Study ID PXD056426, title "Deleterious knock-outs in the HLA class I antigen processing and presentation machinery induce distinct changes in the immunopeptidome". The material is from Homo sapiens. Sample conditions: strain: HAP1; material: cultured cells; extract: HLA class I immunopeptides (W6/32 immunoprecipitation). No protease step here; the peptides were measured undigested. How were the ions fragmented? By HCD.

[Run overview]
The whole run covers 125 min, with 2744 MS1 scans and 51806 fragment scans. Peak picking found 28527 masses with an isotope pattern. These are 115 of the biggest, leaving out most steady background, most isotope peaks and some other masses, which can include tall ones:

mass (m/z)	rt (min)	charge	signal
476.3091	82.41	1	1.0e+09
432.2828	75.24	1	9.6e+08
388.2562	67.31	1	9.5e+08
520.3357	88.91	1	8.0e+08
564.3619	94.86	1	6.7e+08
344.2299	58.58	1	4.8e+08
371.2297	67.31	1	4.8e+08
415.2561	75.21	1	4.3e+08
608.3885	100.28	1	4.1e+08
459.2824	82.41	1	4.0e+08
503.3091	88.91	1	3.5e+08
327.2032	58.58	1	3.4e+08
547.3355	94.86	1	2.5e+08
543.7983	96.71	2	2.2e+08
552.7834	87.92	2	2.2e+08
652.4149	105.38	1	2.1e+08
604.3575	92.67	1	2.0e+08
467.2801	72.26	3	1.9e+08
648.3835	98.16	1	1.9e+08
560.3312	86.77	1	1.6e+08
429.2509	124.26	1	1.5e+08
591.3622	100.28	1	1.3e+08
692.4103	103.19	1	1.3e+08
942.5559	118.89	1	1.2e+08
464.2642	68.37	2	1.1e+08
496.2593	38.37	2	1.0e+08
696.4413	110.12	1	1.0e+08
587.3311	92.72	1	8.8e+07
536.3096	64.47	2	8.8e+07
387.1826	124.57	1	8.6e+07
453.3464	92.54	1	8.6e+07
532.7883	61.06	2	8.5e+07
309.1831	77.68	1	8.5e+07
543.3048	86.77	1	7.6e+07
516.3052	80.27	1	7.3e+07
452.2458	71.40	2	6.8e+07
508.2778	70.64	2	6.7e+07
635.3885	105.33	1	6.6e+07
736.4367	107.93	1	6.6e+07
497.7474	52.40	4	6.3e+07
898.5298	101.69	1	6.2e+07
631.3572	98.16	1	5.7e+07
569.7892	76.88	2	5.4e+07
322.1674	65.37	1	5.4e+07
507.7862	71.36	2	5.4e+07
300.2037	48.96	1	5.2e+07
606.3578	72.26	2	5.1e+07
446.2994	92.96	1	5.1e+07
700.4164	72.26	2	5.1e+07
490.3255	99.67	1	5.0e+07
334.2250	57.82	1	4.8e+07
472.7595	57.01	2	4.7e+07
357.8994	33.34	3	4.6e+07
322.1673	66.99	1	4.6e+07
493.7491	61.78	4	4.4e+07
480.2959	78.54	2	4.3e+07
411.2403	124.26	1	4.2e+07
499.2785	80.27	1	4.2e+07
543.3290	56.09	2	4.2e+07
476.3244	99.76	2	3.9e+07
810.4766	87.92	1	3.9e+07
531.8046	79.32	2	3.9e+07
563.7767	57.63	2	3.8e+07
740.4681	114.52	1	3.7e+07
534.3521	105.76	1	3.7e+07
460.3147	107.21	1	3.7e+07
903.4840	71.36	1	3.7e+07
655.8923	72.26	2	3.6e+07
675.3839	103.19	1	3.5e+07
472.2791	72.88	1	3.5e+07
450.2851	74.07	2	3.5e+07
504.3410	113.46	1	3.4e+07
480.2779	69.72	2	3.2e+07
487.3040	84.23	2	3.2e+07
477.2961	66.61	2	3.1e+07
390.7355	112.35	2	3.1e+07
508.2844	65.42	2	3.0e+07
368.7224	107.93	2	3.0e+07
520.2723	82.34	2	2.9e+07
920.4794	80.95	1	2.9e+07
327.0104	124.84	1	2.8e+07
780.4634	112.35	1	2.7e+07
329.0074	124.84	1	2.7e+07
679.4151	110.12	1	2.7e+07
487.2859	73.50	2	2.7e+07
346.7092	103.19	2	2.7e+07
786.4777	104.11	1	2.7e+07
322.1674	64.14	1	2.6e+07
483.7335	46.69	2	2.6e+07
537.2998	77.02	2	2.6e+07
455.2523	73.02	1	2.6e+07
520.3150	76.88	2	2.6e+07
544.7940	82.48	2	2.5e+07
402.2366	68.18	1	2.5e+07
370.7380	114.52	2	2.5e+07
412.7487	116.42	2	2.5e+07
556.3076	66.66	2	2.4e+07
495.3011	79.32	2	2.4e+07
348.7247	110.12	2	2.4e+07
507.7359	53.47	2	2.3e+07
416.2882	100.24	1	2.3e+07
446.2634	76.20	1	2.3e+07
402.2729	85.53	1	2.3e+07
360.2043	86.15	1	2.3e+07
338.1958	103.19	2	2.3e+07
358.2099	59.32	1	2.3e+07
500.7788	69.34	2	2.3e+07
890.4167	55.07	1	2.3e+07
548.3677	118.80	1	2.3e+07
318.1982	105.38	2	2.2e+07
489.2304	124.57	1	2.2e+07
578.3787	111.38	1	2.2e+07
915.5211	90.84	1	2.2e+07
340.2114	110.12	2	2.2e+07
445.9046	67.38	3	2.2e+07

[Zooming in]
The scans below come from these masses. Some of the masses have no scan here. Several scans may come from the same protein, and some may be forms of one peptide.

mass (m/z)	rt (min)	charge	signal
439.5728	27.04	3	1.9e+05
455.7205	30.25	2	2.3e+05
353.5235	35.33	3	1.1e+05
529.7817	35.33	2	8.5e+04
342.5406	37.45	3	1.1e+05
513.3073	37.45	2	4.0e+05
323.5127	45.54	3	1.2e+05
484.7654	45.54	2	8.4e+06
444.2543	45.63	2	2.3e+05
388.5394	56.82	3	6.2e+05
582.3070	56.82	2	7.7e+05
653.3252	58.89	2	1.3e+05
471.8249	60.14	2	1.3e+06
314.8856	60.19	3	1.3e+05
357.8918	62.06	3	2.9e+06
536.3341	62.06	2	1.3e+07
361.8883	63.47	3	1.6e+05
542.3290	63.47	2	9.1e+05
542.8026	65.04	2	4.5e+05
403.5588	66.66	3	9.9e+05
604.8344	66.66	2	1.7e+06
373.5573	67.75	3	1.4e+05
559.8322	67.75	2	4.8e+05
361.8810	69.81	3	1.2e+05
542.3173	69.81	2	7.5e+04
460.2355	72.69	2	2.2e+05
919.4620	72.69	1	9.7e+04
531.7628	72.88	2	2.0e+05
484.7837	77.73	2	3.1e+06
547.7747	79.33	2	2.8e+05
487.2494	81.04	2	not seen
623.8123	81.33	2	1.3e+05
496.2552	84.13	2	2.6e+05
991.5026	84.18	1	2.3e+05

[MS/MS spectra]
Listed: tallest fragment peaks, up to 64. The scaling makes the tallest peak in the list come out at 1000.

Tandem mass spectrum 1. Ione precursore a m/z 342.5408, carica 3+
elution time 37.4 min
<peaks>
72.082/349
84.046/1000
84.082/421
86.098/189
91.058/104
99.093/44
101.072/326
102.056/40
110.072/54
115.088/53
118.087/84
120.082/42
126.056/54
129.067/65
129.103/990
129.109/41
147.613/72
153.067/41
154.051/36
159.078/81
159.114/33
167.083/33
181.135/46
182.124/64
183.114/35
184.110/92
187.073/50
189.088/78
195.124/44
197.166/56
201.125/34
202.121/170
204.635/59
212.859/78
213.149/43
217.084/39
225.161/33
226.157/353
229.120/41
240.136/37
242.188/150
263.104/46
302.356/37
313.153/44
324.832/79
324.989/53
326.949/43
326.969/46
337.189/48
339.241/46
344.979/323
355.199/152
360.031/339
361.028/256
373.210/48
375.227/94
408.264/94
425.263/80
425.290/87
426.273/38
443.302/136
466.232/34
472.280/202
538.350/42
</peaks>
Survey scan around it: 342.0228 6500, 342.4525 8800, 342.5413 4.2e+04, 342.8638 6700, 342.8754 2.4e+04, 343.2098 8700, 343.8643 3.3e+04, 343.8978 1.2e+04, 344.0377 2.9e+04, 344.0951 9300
Annotated peaks:
m/z 118.087: y1 +V
m/z 375.227: y3 +KE
m/z 472.280: y4 +P
m/z 242.188: b2 +KL
m/z 339.241: b3 +P
m/z 426.273: b4 +S
m/z 229.120: y2-H2O
m/z 225.161: b2-NH3
m/z 408.264: b4-H2O
m/z 204.635: b4-H2O^2+
m/z 72.082: imm V
m/z 84.046: imm E-H2O
m/z 84.082: imm K-NH3
m/z 86.098: imm L/I
m/z 101.072: imm Q
m/z 102.056: imm E
Peptide call: KLPSQPKEV (99%)

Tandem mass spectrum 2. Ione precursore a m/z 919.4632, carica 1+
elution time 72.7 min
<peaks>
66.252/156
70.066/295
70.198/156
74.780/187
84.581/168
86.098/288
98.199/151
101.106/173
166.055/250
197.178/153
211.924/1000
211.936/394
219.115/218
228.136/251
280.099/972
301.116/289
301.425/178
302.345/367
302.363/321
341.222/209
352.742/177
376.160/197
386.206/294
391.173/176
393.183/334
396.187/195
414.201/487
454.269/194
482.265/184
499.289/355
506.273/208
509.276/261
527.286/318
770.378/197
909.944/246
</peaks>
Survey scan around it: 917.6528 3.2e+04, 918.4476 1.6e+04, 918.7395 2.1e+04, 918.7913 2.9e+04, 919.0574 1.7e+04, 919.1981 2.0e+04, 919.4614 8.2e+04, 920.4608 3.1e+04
Annotated peaks:
m/z 166.055: y1 +M(ox)
m/z 280.099: y2 +N
m/z 393.183: y3 +I
m/z 506.273: y4 +I
m/z 301.116: b4
m/z 414.201: b5 +I
m/z 527.286: b6 +I
m/z 396.187: b5-H2O
m/z 509.276: b6-H2O
m/z 386.206: a5
m/z 499.289: a6
m/z 228.136: internal GGI
m/z 341.222: internal IIN
m/z 86.098: imm L/I
Peptide call: GEGGIIINM(ox) (98%)

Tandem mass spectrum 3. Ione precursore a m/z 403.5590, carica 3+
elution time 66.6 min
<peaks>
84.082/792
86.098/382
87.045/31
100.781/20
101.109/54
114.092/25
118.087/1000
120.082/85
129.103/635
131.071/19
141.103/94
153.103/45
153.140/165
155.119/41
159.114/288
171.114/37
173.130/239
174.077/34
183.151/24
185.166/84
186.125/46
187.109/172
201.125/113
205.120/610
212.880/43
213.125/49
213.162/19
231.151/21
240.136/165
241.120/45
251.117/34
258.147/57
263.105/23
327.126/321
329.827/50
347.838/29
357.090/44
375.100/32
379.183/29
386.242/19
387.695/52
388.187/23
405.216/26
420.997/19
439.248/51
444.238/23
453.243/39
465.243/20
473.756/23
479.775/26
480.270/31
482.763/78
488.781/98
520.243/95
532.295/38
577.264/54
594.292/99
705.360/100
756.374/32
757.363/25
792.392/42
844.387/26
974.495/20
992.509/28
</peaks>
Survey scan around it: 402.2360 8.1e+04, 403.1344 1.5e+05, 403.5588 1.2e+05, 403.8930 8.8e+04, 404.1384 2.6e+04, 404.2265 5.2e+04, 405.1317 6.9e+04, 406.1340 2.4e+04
Annotated peaks:
m/z 118.087: y1 +V
m/z 205.120: y2 +S
m/z 258.147: b2 +KE
m/z 405.216: b3 +F
m/z 520.243: b4 +D
m/z 577.264: b5 +G
m/z 705.360: b6 +K
m/z 792.392: b7 +S
m/z 453.243: b8^2+ +L
m/z 187.109: y2-H2O
m/z 240.136: b2-H2O
m/z 241.120: b2-NH3
m/z 388.187: b3-NH3
m/z 387.695: b7-H2O^2+
m/z 444.238: b8-H2O^2+
m/z 101.109: a1
m/z 173.130: internal SL-CO
m/z 185.166: internal LV-CO
m/z 186.125: internal GK
m/z 201.125: internal SL
m/z 213.162: internal LV
m/z 263.105: internal FD
m/z 386.242: internal GKSL
m/z 84.082: imm K-NH3
m/z 86.098: imm L/I
m/z 120.082: imm F
Peptide call: KEFDGKSLVSV (99%)

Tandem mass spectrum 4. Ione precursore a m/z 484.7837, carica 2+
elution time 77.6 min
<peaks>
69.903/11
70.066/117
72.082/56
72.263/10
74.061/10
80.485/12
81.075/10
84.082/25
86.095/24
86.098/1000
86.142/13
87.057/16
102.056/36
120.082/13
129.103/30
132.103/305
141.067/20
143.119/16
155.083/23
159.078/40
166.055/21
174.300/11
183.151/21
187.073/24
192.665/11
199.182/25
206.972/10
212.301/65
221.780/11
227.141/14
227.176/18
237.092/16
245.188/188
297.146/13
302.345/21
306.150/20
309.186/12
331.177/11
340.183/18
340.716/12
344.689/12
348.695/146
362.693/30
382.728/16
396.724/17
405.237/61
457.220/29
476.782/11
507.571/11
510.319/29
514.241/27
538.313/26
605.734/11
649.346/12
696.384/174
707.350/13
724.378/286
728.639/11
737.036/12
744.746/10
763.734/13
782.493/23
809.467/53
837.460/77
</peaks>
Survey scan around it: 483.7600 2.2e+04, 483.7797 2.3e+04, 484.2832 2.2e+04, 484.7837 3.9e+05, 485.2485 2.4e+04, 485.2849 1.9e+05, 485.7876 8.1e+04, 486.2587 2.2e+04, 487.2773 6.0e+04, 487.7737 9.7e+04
Annotated peaks:
m/z 132.103: y1 +L
m/z 245.188: y2 +L
m/z 782.493: y7
m/z 187.073: b2 +GE
m/z 457.220: b4 +NR
m/z 514.241: b5 +G
m/z 306.150: b6^2+ +P
m/z 724.378: b7 +I
m/z 362.693: b7^2+
m/z 837.460: b8 +L
m/z 227.176: y2-H2O
m/z 297.146: b6-H2O^2+
m/z 707.350: b7-NH3
m/z 159.078: a2
m/z 696.384: a7
m/z 809.467: a8
m/z 155.083: internal GP
m/z 70.066: imm P
m/z 86.098: imm L/I
m/z 87.057: imm N
m/z 102.056: imm E
Peptide call: GENRGPILL (99%)

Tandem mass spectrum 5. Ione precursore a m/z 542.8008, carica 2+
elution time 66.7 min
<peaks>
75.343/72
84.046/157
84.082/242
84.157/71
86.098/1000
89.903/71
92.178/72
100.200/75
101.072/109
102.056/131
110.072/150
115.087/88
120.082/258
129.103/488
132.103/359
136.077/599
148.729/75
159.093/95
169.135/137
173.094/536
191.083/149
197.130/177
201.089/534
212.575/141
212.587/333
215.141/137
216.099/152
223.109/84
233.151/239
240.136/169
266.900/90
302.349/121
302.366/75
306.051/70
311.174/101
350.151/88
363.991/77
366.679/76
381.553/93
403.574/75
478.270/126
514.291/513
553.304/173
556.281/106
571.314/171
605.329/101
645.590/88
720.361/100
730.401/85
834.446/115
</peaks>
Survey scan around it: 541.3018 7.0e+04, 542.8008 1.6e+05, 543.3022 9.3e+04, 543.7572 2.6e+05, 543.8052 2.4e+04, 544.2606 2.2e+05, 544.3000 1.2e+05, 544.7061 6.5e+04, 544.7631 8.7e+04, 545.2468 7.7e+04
Annotated peaks: nothing assigned
Peptide call: no peptide assigned

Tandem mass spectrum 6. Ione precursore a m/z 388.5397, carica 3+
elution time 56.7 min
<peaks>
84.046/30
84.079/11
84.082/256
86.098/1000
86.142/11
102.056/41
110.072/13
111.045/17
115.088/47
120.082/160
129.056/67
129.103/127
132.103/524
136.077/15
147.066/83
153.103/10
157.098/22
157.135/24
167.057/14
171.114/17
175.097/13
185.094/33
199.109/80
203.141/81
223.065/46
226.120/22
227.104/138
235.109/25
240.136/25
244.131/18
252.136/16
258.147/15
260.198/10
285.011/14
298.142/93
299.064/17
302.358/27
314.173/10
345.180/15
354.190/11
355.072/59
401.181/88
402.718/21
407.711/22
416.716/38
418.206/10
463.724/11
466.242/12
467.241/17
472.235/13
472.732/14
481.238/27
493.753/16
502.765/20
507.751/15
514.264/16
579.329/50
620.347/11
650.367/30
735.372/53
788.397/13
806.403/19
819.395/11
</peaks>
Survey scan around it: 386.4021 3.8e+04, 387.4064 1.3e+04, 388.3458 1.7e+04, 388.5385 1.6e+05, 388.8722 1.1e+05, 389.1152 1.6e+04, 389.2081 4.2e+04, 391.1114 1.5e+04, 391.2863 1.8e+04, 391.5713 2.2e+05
Annotated peaks:
m/z 132.103: y1 +L
m/z 203.141: y2 +A
m/z 258.147: b2 +KE
m/z 735.372: b6
m/z 416.716: b7^2+ +P
m/z 481.238: b8^2+ +E
m/z 314.173: y3-H2O
m/z 240.136: b2-H2O
m/z 407.711: b7-H2O^2+
m/z 472.235: b8-H2O^2+
m/z 507.751: b9-H2O^2+
m/z 157.098: internal SP-CO
m/z 185.094: internal SP
m/z 199.109: internal PE-CO
m/z 227.104: internal PE
m/z 235.109: internal FS
m/z 244.131: internal KD
m/z 298.142: internal PEA
m/z 84.046: imm E-H2O
m/z 84.082: imm K-NH3
m/z 86.098: imm L/I
m/z 102.056: imm E
m/z 120.082: imm F
Peptide call: KEKDFSPEAL (99%)

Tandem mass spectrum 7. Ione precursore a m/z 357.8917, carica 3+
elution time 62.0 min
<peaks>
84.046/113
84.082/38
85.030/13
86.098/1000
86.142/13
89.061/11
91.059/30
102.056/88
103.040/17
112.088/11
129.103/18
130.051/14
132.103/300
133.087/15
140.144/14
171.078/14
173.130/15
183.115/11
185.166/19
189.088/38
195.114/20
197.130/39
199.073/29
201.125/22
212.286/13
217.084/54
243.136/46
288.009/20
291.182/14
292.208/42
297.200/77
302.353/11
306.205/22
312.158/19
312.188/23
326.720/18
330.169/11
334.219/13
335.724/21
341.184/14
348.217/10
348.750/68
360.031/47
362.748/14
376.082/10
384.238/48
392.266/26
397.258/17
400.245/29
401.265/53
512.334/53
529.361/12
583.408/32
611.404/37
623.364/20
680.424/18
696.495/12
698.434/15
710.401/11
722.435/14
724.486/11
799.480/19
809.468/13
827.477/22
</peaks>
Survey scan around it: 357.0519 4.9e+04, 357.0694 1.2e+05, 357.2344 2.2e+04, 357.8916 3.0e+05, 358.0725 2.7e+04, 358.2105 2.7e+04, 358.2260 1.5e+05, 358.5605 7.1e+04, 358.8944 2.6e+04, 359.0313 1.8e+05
Annotated peaks:
m/z 132.103: y1 +L
m/z 384.238: b3 +RLN
m/z 512.334: b4 +K
m/z 611.404: b5 +V
m/z 306.205: b5^2+
m/z 724.486: b6 +I
m/z 362.748: b6^2+
m/z 243.136: y2-H2O
m/z 330.169: y3-H2O
m/z 297.200: b5-H2O^2+
m/z 397.258: b7-H2O^2+
m/z 583.408: a5
m/z 696.495: a6
m/z 173.130: internal IS-CO
m/z 183.115: internal IS-H2O
m/z 189.088: internal SE-CO
m/z 199.073: internal SE-H2O
m/z 201.125: internal IS
m/z 217.084: internal SE
m/z 84.046: imm E-H2O
m/z 84.082: imm K-NH3
m/z 86.098: imm L/I
m/z 102.056: imm E
m/z 112.088: imm R-NH3
Peptide call: RLNKVISEL (99%)

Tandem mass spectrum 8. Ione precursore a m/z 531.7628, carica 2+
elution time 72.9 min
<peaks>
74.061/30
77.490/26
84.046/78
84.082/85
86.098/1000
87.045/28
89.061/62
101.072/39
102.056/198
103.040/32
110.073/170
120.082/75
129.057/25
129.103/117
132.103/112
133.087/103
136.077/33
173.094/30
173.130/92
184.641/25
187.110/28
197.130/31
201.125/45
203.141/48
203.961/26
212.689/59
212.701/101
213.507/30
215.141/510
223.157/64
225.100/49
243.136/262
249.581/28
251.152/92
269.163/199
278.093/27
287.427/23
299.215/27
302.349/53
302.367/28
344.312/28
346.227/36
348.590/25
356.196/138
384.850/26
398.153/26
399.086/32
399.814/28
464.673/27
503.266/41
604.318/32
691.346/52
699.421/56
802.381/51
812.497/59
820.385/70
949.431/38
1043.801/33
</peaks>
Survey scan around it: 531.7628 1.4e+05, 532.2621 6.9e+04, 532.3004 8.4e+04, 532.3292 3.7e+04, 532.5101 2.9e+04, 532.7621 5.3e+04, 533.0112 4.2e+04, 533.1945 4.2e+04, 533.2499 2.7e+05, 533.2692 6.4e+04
Annotated peaks:
m/z 132.103: y1 +L
m/z 269.163: y2 +H
m/z 356.196: y3 +S
m/z 503.266: y4 +F
m/z 604.318: y5 +T
m/z 691.346: y6 +S
m/z 820.385: y7 +E
m/z 949.431: y8 +E
m/z 243.136: b2 +LE
m/z 251.152: y2-H2O
m/z 802.381: y7-H2O
m/z 215.141: a2
m/z 225.100: internal SH
m/z 74.061: imm T
m/z 84.046: imm E-H2O
m/z 86.098: imm L/I
m/z 102.056: imm E
m/z 110.073: imm H
m/z 120.082: imm F
Peptide call: LEESTFSHL (99%)

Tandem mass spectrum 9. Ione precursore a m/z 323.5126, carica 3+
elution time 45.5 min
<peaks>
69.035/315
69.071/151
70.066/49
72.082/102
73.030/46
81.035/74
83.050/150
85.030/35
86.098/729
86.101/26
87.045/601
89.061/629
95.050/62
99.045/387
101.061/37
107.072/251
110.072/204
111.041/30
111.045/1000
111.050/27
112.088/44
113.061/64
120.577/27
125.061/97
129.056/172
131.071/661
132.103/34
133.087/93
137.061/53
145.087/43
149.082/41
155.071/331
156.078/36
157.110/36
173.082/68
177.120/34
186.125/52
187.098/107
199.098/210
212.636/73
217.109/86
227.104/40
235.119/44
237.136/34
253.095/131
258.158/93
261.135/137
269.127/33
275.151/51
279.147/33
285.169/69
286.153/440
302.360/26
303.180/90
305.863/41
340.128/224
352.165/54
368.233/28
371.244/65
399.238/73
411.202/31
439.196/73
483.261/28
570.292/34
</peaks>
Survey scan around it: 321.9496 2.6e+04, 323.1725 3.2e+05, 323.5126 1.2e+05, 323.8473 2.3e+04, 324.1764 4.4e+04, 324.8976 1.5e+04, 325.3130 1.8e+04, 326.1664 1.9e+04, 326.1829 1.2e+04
Annotated peaks:
m/z 132.103: y1 +L
m/z 368.233: y3 +HV
m/z 483.261: y4 +D
m/z 570.292: y5 +S
m/z 286.153: b2 +RE
m/z 399.238: b3 +I
m/z 269.127: b2-NH3
m/z 258.158: a2
m/z 371.244: a3
m/z 340.128: internal SDH
m/z 352.165: internal DHV
m/z 439.196: internal SDHV
m/z 72.082: imm V
m/z 86.098: imm L/I
m/z 110.072: imm H
m/z 112.088: imm R-NH3
Peptide call: REISDHVL (99%)

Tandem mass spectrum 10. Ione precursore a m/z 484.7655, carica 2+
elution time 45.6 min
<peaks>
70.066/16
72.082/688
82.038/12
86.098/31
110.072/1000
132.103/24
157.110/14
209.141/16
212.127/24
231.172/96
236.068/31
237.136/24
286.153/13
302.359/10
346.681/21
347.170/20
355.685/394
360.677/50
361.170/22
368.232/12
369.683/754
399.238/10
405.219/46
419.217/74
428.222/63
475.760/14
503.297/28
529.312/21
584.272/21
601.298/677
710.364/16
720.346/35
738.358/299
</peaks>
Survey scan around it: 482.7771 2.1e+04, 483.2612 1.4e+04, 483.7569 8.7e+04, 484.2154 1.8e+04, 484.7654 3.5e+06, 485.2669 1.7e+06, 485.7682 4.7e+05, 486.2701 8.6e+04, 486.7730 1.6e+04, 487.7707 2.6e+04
The same neutral mass as scan 9, in a different charge state and at about the same time. Shared peaks include scan 9's b2, b3, y1 and y3.
Annotated peaks:
m/z 132.103: y1 +L
m/z 231.172: y2 +V
m/z 368.232: y3 +H
m/z 286.153: b2 +RE
m/z 399.238: b3 +I
m/z 601.298: b5 +SD
m/z 738.358: b6 +H
m/z 369.683: b6^2+
m/z 419.217: b7^2+ +V
m/z 584.272: b5-NH3
m/z 720.346: b6-H2O
m/z 360.677: b6-H2O^2+
m/z 361.170: b6-NH3^2+
m/z 710.364: a6
m/z 475.760: p-H2O^2+
m/z 209.141: internal HV-CO
m/z 237.136: internal HV
m/z 72.082: imm V
m/z 86.098: imm L/I
m/z 110.072: imm H
Peptide call: REISDHVL (98%)

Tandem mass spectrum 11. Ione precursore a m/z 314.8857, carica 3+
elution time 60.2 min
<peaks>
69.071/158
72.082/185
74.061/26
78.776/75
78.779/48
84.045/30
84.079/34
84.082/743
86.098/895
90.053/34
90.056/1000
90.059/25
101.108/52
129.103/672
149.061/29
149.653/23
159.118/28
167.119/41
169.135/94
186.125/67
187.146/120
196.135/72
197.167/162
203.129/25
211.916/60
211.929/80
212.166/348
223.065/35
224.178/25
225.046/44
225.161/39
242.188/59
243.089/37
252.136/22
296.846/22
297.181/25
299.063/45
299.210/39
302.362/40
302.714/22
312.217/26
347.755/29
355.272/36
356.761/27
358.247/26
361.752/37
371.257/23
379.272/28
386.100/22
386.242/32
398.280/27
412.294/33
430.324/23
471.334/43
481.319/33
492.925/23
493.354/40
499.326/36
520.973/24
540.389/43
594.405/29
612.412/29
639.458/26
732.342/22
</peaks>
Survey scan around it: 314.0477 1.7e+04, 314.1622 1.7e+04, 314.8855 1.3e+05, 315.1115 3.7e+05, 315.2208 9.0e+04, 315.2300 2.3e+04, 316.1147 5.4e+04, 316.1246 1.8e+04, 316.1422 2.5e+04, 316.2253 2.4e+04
Annotated peaks:
m/z 90.056: y1 +A
m/z 242.188: b2 +KL
m/z 355.272: b3 +L
m/z 412.294: b4 +G
m/z 540.389: b5 +K
m/z 639.458: b6 +V
m/z 224.178: b2-H2O
m/z 225.161: b2-NH3
m/z 169.135: b3-H2O^2+
m/z 361.752: b7-H2O^2+
m/z 101.108: a1
m/z 186.125: internal GK
m/z 299.210: internal LGK
m/z 386.242: internal GKVT
m/z 398.280: internal LGKV
m/z 72.082: imm V
m/z 74.061: imm T
m/z 84.082: imm K-NH3
m/z 86.098: imm L/I
Peptide call: KLLGKVTIA (99%)

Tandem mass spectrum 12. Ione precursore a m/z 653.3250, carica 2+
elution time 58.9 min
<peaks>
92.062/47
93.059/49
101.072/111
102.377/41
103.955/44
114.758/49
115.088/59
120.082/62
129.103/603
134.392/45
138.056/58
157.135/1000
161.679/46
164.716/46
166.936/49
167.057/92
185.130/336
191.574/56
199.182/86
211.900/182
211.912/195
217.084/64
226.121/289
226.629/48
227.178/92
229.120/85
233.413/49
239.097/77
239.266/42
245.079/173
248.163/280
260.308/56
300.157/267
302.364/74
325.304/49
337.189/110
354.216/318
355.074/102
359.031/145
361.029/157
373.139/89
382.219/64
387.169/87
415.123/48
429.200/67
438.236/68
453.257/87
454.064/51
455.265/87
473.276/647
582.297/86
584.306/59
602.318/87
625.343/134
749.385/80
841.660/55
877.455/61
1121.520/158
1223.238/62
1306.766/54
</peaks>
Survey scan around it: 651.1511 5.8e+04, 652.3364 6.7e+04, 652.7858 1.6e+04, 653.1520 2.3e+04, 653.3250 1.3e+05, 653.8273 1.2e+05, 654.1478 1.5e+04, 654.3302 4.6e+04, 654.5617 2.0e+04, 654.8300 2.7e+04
Annotated peaks:
m/z 248.163: y2 +KT
m/z 473.276: y4 +PQ
m/z 602.318: y5 +E
m/z 749.385: y6 +F
m/z 877.455: y7 +Q
m/z 1121.520: y9 +DE
m/z 185.130: b2 +AL
m/z 300.157: b3 +D
m/z 429.200: b4 +E
m/z 455.265: y4-H2O
m/z 584.306: y5-H2O
m/z 157.135: a2
m/z 217.084: internal DE-CO
m/z 226.121: internal PQ
m/z 229.120: internal LD
m/z 245.079: internal DE
m/z 354.216: internal PQK
m/z 373.139: internal DEQ
m/z 101.072: imm Q
m/z 120.082: imm F
Peptide call: ALDEQFEPQKT (99%)

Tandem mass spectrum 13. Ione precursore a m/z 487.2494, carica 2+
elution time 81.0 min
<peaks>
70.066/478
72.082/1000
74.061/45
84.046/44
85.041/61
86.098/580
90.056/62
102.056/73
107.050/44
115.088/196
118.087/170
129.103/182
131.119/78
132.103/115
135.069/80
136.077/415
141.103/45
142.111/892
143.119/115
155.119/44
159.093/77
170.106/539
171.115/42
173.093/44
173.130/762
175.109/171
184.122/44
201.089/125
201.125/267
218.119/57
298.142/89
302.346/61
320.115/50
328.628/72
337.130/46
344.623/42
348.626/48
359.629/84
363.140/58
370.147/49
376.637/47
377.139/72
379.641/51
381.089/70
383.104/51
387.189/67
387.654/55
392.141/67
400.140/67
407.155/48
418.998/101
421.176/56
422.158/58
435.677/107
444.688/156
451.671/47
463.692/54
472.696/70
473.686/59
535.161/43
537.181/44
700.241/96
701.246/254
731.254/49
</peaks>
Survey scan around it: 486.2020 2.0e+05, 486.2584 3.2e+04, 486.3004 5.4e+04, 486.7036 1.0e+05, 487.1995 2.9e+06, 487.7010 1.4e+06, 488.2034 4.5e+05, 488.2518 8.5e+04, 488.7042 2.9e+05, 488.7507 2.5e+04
Annotated peaks: nothing assigned
Peptide call: not identified

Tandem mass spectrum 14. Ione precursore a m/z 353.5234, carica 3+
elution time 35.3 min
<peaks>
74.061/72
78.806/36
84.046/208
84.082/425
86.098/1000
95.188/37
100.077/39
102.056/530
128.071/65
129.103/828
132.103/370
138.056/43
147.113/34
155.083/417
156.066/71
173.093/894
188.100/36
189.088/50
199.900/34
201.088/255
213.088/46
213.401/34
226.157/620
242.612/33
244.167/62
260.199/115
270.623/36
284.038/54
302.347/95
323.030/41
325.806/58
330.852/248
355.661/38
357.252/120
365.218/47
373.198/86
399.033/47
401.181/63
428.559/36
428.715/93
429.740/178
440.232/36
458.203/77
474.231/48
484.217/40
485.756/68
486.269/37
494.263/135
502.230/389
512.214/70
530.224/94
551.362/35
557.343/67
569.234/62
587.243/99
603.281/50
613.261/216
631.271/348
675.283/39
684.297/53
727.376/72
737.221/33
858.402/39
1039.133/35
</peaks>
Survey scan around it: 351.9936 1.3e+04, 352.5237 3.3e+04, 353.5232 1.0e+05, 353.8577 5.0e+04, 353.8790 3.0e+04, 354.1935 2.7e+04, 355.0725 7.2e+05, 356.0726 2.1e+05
Annotated peaks:
m/z 132.103: y1 +L
m/z 260.199: y2 +K
m/z 357.252: y3 +P
m/z 365.218: y6^2+ +RDT
m/z 429.740: y7^2+ +E
m/z 494.263: y8^2+ +E
m/z 201.088: b2 +AE
m/z 684.297: b6-H2O
m/z 173.093: a2
m/z 401.181: internal ERD
m/z 502.230: internal ERDT
m/z 530.224: internal EERD
m/z 74.061: imm T
m/z 84.046: imm E-H2O
m/z 84.082: imm K-NH3
m/z 86.098: imm L/I
m/z 102.056: imm E
Peptide call: AEERDTPKL (99%)

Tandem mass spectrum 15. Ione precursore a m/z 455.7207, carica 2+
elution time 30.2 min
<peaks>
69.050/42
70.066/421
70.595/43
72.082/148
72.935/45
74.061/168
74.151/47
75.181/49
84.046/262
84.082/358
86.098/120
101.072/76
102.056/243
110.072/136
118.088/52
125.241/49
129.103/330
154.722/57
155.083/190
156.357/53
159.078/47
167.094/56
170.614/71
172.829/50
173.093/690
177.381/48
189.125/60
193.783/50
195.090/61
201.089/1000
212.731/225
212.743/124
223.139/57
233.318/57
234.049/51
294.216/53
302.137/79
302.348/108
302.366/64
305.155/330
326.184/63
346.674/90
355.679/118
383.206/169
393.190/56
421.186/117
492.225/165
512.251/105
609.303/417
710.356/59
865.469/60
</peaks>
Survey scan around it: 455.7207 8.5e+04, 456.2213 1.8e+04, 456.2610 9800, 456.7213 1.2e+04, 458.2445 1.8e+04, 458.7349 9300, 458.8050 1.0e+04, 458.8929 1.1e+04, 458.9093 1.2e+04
Annotated peaks:
m/z 118.088: y1 +V
m/z 189.125: y2 +A
m/z 326.184: y3 +H
m/z 383.206: y4 +G
m/z 512.251: y5 +E
m/z 609.303: y6 +P
m/z 305.155: y6^2+
m/z 710.356: y7 +T
m/z 355.679: y7^2+
m/z 201.089: b2 +AE
m/z 302.137: b3 +T
m/z 346.674: y7-H2O^2+
m/z 173.093: a2
m/z 167.094: internal GH-CO
m/z 195.090: internal GH
m/z 421.186: internal PEGH
m/z 492.225: internal PEGHA
m/z 70.066: imm P
m/z 72.082: imm V
m/z 74.061: imm T
m/z 84.046: imm E-H2O
m/z 102.056: imm E
m/z 110.072: imm H
Peptide call: AETPEGHAV (99%)

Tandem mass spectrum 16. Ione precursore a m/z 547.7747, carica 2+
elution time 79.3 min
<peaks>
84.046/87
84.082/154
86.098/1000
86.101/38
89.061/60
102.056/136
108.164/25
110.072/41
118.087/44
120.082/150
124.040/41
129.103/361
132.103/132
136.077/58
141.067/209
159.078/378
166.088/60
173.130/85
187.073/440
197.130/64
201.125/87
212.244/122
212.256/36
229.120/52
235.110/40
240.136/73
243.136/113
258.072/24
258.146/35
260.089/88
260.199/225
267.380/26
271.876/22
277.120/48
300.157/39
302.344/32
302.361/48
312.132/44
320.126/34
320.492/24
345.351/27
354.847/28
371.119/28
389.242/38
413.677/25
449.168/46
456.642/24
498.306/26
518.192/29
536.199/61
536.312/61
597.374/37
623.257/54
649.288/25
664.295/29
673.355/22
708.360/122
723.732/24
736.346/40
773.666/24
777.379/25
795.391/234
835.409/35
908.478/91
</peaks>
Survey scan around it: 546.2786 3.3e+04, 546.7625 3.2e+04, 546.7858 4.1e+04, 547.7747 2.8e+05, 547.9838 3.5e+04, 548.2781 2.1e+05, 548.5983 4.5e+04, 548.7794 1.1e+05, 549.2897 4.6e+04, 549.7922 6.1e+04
Annotated peaks:
m/z 132.103: y1 +L
m/z 260.199: y2 +K
m/z 389.242: y3 +E
m/z 536.312: y4 +F
m/z 708.360: y6 +GD
m/z 795.391: y7 +S
m/z 908.478: y8 +L
m/z 187.073: b2 +GE
m/z 300.157: b3 +L
m/z 777.379: y7-H2O
m/z 159.078: a2
m/z 173.130: internal LS-CO
m/z 201.125: internal LS
m/z 240.136: internal EK-H2O
m/z 243.136: internal EL
m/z 258.146: internal EK
m/z 260.089: internal SGD
m/z 277.120: internal FE
m/z 320.126: internal GDF
m/z 449.168: internal GDFE
m/z 84.046: imm E-H2O
m/z 84.082: imm K-NH3
m/z 86.098: imm L/I
m/z 102.056: imm E
m/z 120.082: imm F
Peptide call: GELSGDFEKL (99%)

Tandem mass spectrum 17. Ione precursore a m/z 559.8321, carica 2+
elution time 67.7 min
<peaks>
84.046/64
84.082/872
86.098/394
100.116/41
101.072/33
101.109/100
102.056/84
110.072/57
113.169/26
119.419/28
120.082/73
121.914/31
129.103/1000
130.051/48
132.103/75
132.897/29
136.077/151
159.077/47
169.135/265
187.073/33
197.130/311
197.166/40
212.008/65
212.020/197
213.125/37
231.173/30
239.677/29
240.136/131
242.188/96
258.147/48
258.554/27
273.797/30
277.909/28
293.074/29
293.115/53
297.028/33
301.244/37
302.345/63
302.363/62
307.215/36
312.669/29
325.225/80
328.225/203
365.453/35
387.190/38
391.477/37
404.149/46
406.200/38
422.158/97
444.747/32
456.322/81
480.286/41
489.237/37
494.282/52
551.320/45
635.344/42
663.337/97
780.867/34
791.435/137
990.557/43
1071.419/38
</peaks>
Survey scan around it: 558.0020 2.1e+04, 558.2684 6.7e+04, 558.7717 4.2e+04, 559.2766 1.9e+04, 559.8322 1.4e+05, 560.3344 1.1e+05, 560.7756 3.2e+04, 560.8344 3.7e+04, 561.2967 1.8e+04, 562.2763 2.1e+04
Annotated peaks:
m/z 132.103: y1 +L
m/z 231.173: y2 +V
m/z 328.225: y3 +P
m/z 456.322: y4 +K
m/z 990.557: y8
m/z 258.147: b2 +KE
m/z 387.190: b3 +E
m/z 663.337: b5 +YL
m/z 791.435: b6 +K
m/z 444.747: b7^2+ +P
m/z 494.282: b8^2+ +V
m/z 240.136: b2-H2O
m/z 101.109: a1
m/z 635.344: a5
m/z 551.320: p-NH3^2+
m/z 325.225: internal KPV
m/z 404.149: internal EEY-H2O
m/z 406.200: internal EYL
m/z 422.158: internal EEY
m/z 84.046: imm E-H2O
m/z 84.082: imm K-NH3
m/z 86.098: imm L/I
m/z 102.056: imm E
m/z 136.077: imm Y
Peptide call: KEEYLKPVL (99%)

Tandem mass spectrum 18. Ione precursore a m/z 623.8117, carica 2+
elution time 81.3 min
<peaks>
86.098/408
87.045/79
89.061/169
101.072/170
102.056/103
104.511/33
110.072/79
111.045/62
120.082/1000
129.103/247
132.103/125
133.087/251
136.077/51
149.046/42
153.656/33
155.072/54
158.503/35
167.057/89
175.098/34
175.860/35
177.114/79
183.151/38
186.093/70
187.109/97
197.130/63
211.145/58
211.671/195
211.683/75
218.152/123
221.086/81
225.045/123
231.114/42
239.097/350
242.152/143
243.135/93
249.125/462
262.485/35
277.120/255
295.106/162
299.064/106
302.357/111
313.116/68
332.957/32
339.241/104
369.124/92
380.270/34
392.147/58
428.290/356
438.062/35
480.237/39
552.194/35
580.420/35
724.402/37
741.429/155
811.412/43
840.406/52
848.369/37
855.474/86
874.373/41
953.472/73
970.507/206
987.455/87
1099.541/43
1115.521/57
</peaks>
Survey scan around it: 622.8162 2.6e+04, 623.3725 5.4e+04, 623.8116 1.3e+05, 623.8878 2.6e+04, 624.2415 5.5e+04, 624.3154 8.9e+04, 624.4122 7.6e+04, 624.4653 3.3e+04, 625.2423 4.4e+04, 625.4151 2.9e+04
Annotated peaks:
m/z 132.103: y1 +L
m/z 741.429: y6
m/z 855.474: y7 +N
m/z 970.507: y8 +D
m/z 1099.541: y9 +E
m/z 277.120: b2 +FE
m/z 392.147: b3 +D
m/z 874.373: b7
m/z 987.455: b8 +L
m/z 1115.521: b9 +Q
m/z 242.152: y2-H2O
m/z 243.135: y2-NH3
m/z 724.402: y6-NH3
m/z 953.472: y8-NH3
m/z 249.125: a2
m/z 86.098: imm L/I
m/z 101.072: imm Q
m/z 102.056: imm E
m/z 120.082: imm F
Peptide call: FEDNPRDLQL (99%)

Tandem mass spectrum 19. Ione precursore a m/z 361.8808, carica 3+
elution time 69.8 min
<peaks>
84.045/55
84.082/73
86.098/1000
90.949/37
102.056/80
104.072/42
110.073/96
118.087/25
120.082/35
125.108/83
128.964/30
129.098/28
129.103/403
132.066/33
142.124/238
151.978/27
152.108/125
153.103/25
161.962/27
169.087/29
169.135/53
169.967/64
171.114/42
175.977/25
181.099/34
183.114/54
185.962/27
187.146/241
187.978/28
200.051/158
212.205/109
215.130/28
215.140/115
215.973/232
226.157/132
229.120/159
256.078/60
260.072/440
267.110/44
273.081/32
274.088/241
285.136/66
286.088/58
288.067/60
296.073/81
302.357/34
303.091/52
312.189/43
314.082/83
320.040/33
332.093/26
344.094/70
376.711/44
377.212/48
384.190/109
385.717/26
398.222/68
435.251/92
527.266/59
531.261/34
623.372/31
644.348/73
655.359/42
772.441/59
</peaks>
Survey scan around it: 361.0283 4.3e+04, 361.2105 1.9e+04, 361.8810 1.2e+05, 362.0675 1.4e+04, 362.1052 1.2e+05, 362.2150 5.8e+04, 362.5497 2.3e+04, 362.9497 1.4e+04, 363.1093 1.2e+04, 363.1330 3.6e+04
Annotated peaks:
m/z 118.087: y1 +V
m/z 384.190: y3 +HE
m/z 531.261: y4 +F
m/z 644.348: y5 +L
m/z 772.441: y6 +K
m/z 435.251: y7^2+ +P
m/z 215.140: b2 +LT
m/z 229.120: y2-H2O
m/z 187.146: a2
m/z 398.222: internal LFH
m/z 527.266: internal LFHE
m/z 623.372: internal PKLFH
m/z 84.045: imm E-H2O
m/z 84.082: imm K-NH3
m/z 86.098: imm L/I
m/z 102.056: imm E
m/z 110.073: imm H
m/z 120.082: imm F
Peptide call: LTPKLFHEV (99%)

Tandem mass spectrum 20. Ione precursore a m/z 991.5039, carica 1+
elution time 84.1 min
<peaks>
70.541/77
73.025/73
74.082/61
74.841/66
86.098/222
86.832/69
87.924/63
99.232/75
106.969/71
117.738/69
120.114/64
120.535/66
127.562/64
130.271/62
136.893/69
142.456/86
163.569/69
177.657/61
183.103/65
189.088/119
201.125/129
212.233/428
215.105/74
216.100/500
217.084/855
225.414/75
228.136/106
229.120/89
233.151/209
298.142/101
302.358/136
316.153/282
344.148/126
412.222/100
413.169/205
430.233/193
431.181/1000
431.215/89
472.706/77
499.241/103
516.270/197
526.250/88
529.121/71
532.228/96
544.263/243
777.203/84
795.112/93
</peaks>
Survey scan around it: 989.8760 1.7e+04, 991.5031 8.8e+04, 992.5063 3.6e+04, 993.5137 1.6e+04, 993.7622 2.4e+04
Annotated peaks:
m/z 233.151: y2 +TL
m/z 217.084: b2 +SE
m/z 316.153: b3 +V
m/z 431.181: b4 +D
m/z 544.263: b5 +I
m/z 430.233: y4-H2O
m/z 431.215: y4-NH3
m/z 413.169: b4-H2O
m/z 526.250: b5-H2O
m/z 189.088: a2
m/z 516.270: a5
m/z 201.125: internal EV-CO
m/z 215.105: internal VD
m/z 216.100: internal NT
m/z 228.136: internal IN
m/z 229.120: internal EV
m/z 344.148: internal EVD
m/z 86.098: imm L/I
Peptide call: SEVDINTTL (99%)

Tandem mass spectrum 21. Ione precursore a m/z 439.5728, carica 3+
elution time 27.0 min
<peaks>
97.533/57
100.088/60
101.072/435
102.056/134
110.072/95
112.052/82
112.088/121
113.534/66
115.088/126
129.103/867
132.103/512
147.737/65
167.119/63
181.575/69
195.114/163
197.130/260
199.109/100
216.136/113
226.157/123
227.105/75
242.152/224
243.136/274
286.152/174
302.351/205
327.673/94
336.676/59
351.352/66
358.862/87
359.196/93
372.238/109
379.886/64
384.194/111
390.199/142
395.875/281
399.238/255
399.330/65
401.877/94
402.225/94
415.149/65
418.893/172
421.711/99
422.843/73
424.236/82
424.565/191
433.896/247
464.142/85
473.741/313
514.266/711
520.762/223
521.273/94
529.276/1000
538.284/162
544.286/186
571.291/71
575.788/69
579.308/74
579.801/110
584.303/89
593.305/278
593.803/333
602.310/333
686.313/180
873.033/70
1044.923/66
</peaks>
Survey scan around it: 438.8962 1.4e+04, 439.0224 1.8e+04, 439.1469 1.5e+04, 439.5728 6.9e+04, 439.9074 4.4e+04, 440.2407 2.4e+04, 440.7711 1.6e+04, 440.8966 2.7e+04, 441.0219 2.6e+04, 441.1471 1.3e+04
Annotated peaks:
m/z 132.103: y1 +L
m/z 402.225: y7^2+
m/z 286.152: b2 +RE
m/z 399.238: b3 +L
m/z 514.266: b4 +D
m/z 571.291: b5 +G
m/z 686.313: b6 +D
m/z 421.711: b7^2+ +R
m/z 529.276: b9^2+ +SK
m/z 593.305: b10^2+ +Q
m/z 242.152: y2-H2O
m/z 243.136: y2-NH3
m/z 520.762: b9-NH3^2+
m/z 584.303: b10-H2O^2+
m/z 433.896: p-NH3^3+
m/z 372.238: internal RSK
m/z 101.072: imm Q
m/z 102.056: imm E
m/z 112.088: imm R-NH3
m/z 593.803: b10^2+ M+1
Peptide call: RELDGDRSKQL (99%)

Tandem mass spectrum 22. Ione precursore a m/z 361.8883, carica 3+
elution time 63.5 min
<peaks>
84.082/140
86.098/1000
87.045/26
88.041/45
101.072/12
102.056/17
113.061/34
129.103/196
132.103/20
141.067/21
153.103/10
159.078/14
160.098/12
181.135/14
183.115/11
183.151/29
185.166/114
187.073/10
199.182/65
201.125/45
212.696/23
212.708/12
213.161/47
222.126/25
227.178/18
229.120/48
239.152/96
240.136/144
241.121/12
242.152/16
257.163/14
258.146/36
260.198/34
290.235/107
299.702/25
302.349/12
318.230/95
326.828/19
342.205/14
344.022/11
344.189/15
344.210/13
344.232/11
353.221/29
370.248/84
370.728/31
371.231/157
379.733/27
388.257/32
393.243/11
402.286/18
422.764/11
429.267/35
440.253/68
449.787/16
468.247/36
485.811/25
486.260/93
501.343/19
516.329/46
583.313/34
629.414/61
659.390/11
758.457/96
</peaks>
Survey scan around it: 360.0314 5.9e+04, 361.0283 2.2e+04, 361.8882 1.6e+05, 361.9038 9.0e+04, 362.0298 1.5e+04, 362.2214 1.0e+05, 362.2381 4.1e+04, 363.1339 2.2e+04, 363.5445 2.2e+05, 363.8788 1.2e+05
Annotated peaks:
m/z 132.103: y1 +L
m/z 260.198: y2 +K
m/z 388.257: y3 +Q
m/z 501.343: y4 +I
m/z 299.702: y5^2+ +P
m/z 258.146: b2 +KE
m/z 371.231: b3 +L
m/z 486.260: b4 +D
m/z 583.313: b5 +P
m/z 370.248: y3-H2O
m/z 240.136: b2-H2O
m/z 241.121: b2-NH3
m/z 353.221: b3-H2O
m/z 468.247: b4-H2O
m/z 201.125: internal LD-CO
m/z 229.120: internal LD
m/z 242.152: internal IQ
m/z 257.163: internal QK
m/z 84.082: imm K-NH3
m/z 86.098: imm L/I
m/z 88.041: imm D
m/z 101.072: imm Q
m/z 102.056: imm E
Peptide call: KELDPIQKL (99%)

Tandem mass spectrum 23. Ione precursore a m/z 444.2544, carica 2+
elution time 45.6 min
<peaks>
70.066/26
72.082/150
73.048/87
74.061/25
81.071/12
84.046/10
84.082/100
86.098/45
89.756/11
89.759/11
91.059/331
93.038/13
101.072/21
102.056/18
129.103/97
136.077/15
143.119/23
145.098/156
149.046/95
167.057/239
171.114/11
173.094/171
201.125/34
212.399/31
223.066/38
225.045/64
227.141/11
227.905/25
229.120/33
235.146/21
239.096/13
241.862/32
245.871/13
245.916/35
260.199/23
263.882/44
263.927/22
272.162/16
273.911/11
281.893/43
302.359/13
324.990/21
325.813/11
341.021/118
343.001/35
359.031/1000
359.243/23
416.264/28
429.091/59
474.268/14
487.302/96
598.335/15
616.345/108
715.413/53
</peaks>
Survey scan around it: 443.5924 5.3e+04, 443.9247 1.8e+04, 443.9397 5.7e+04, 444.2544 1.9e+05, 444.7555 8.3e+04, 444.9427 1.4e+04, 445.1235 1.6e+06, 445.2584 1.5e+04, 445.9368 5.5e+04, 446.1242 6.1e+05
Annotated peaks:
m/z 359.243: y3 +RAL
m/z 416.264: y4 +G
m/z 487.302: y5 +A
m/z 616.345: y6 +E
m/z 715.413: y7 +V
m/z 173.094: b2 +TA
m/z 272.162: b3 +V
m/z 598.335: y6-H2O
m/z 74.061: a1
m/z 145.098: a2
m/z 72.082: imm V
m/z 84.046: imm E-H2O
m/z 86.098: imm L/I
m/z 102.056: imm E
Peptide call: TAVEAGRAL (99%)

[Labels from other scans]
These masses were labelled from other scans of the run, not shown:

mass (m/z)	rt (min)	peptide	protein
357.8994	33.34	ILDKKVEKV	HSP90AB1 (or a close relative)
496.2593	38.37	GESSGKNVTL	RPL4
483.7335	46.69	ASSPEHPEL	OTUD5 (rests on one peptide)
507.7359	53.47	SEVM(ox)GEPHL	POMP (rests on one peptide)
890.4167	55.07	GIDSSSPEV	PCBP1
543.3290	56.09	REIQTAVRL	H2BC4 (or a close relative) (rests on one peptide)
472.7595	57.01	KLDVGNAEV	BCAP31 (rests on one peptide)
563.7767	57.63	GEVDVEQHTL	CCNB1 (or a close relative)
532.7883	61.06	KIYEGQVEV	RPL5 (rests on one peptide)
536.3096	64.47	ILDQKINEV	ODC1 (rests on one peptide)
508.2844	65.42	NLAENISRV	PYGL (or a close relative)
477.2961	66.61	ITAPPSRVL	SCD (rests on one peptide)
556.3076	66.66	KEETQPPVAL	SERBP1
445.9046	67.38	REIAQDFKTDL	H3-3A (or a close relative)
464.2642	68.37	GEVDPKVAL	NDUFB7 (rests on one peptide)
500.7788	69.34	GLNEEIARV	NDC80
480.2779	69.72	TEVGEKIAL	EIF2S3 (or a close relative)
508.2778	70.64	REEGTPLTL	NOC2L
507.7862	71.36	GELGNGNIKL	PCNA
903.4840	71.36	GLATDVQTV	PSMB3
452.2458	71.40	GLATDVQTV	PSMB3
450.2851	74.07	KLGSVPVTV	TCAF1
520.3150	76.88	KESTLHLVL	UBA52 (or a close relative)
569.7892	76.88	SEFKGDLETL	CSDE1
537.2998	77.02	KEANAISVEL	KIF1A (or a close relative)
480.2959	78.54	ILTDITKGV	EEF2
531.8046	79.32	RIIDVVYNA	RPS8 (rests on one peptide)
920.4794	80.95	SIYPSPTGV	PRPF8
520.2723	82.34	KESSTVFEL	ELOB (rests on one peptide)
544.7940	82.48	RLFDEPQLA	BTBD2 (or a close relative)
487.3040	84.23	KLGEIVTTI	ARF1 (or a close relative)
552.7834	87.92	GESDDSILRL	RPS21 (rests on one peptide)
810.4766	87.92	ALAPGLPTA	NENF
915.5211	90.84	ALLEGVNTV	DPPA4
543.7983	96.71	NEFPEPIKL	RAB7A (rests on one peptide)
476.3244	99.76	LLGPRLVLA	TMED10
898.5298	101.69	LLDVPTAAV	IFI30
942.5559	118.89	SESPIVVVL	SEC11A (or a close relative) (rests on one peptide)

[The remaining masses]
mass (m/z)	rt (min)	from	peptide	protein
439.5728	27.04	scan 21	RELDGDRSKQL	KIF18B
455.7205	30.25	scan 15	AETPEGHAV	POLR2B
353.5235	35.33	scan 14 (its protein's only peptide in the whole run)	AEERDTPKL	EPHA6 (rests on one peptide)
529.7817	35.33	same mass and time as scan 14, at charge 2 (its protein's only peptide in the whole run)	AEERDTPKL	EPHA6 (rests on one peptide)
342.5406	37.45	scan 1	KLPSQPKEV	FIRRM
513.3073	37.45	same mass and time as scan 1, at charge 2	KLPSQPKEV	FIRRM
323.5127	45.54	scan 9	REISDHVL	MCM3
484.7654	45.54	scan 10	REISDHVL	MCM3
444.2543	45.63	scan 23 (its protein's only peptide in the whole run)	TAVEAGRAL	PNPLA6 (rests on one peptide)
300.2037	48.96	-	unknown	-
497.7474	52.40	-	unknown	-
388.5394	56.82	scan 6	KEKDFSPEAL	EIF3H
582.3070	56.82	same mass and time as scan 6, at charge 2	KEKDFSPEAL	EIF3H
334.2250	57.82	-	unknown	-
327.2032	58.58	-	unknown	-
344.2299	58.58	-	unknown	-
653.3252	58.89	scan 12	ALDEQFEPQKT	HPGD
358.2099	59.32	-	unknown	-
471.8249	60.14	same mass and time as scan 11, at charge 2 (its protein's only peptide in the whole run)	KLLGKVTIA	H2AC7 (or a close relative) (rests on one peptide)
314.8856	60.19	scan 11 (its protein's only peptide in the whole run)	KLLGKVTIA	H2AC7 (or a close relative) (rests on one peptide)
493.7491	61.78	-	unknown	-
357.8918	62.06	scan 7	RLNKVISEL	RPLP2
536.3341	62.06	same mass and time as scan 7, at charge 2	RLNKVISEL	RPLP2
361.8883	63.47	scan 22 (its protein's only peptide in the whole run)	KELDPIQKL	ATP5PF (rests on one peptide)
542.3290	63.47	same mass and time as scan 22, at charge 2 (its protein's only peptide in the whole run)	KELDPIQKL	ATP5PF (rests on one peptide)
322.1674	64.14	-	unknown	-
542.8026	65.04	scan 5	unknown	-
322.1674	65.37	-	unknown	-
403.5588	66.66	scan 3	KEFDGKSLVSV	HSP90AB1 (or a close relative)
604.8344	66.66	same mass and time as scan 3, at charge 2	KEFDGKSLVSV	HSP90AB1 (or a close relative)
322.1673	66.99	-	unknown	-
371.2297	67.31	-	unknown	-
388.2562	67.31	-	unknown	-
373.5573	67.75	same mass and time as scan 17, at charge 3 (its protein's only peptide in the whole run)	KEEYLKPVL	PRMT3 (rests on one peptide)
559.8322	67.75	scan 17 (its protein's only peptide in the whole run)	KEEYLKPVL	PRMT3 (rests on one peptide)
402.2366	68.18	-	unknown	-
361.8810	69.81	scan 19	LTPKLFHEV	NOC2L
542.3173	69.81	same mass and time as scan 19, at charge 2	LTPKLFHEV	NOC2L
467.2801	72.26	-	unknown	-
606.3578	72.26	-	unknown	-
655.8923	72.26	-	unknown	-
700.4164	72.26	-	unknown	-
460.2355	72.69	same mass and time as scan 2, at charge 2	GEGGIIINM(ox)	HPGD
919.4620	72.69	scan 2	GEGGIIINM(ox)	HPGD
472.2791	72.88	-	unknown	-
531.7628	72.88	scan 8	LEESTFSHL	HERC1
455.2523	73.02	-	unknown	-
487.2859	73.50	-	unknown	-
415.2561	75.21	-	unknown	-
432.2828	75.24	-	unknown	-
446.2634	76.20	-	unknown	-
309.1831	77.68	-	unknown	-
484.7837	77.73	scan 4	GENRGPILL	DDX56
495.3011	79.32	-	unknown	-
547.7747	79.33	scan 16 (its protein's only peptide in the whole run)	GELSGDFEKL	ANXA6 (rests on one peptide)
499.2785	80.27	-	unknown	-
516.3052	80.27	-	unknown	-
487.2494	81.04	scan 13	unknown	-
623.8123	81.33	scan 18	FEDNPRDLQL	DDX56
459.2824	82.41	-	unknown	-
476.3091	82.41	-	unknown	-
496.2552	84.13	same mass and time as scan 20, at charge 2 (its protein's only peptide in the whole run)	SEVDINTTL	XPO4 (rests on one peptide)
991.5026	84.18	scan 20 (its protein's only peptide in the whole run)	SEVDINTTL	XPO4 (rests on one peptide)
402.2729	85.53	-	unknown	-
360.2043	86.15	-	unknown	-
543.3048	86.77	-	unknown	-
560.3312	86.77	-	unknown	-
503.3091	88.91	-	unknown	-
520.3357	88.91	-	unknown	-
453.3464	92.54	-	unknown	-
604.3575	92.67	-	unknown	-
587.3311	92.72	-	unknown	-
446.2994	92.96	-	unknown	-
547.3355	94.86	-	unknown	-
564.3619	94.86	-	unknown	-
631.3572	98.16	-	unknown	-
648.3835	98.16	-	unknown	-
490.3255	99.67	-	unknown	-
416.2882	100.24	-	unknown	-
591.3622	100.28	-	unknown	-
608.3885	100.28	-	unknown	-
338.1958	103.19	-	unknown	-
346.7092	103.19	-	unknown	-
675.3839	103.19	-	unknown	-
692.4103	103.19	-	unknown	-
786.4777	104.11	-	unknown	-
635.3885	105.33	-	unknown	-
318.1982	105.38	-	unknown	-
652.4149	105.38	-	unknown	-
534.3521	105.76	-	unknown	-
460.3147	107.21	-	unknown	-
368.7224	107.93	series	likely a PEG-type polymer or detergent, in a series with steps of C2H4O	-
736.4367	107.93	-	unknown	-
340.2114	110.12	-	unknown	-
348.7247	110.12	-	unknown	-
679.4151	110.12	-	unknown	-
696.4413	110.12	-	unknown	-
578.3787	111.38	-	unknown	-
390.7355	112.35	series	likely a PEG-type polymer or detergent, in a series with steps of C2H4O	-
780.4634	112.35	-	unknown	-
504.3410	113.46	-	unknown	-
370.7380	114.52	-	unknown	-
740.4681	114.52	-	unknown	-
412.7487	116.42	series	likely a PEG-type polymer or detergent, in a series with steps of C2H4O	-
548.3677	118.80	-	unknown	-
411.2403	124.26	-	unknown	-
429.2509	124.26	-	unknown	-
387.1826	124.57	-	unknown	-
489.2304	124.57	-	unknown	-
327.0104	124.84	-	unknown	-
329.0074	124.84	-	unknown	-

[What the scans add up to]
- Scans 2 and 12: 2 peptides of 15-hydroxyprostaglandin dehydrogenase [NAD(+)] (HPGD, P15428). These scans cover residues 48-58 and 128-136 of its 266 residues.
- Scans 4 and 18: 2 peptides of Probable ATP-dependent RNA helicase DDX56 (DDX56, Q9NY93). These scans cover residues 406-414 and 464-473 of its 547 residues.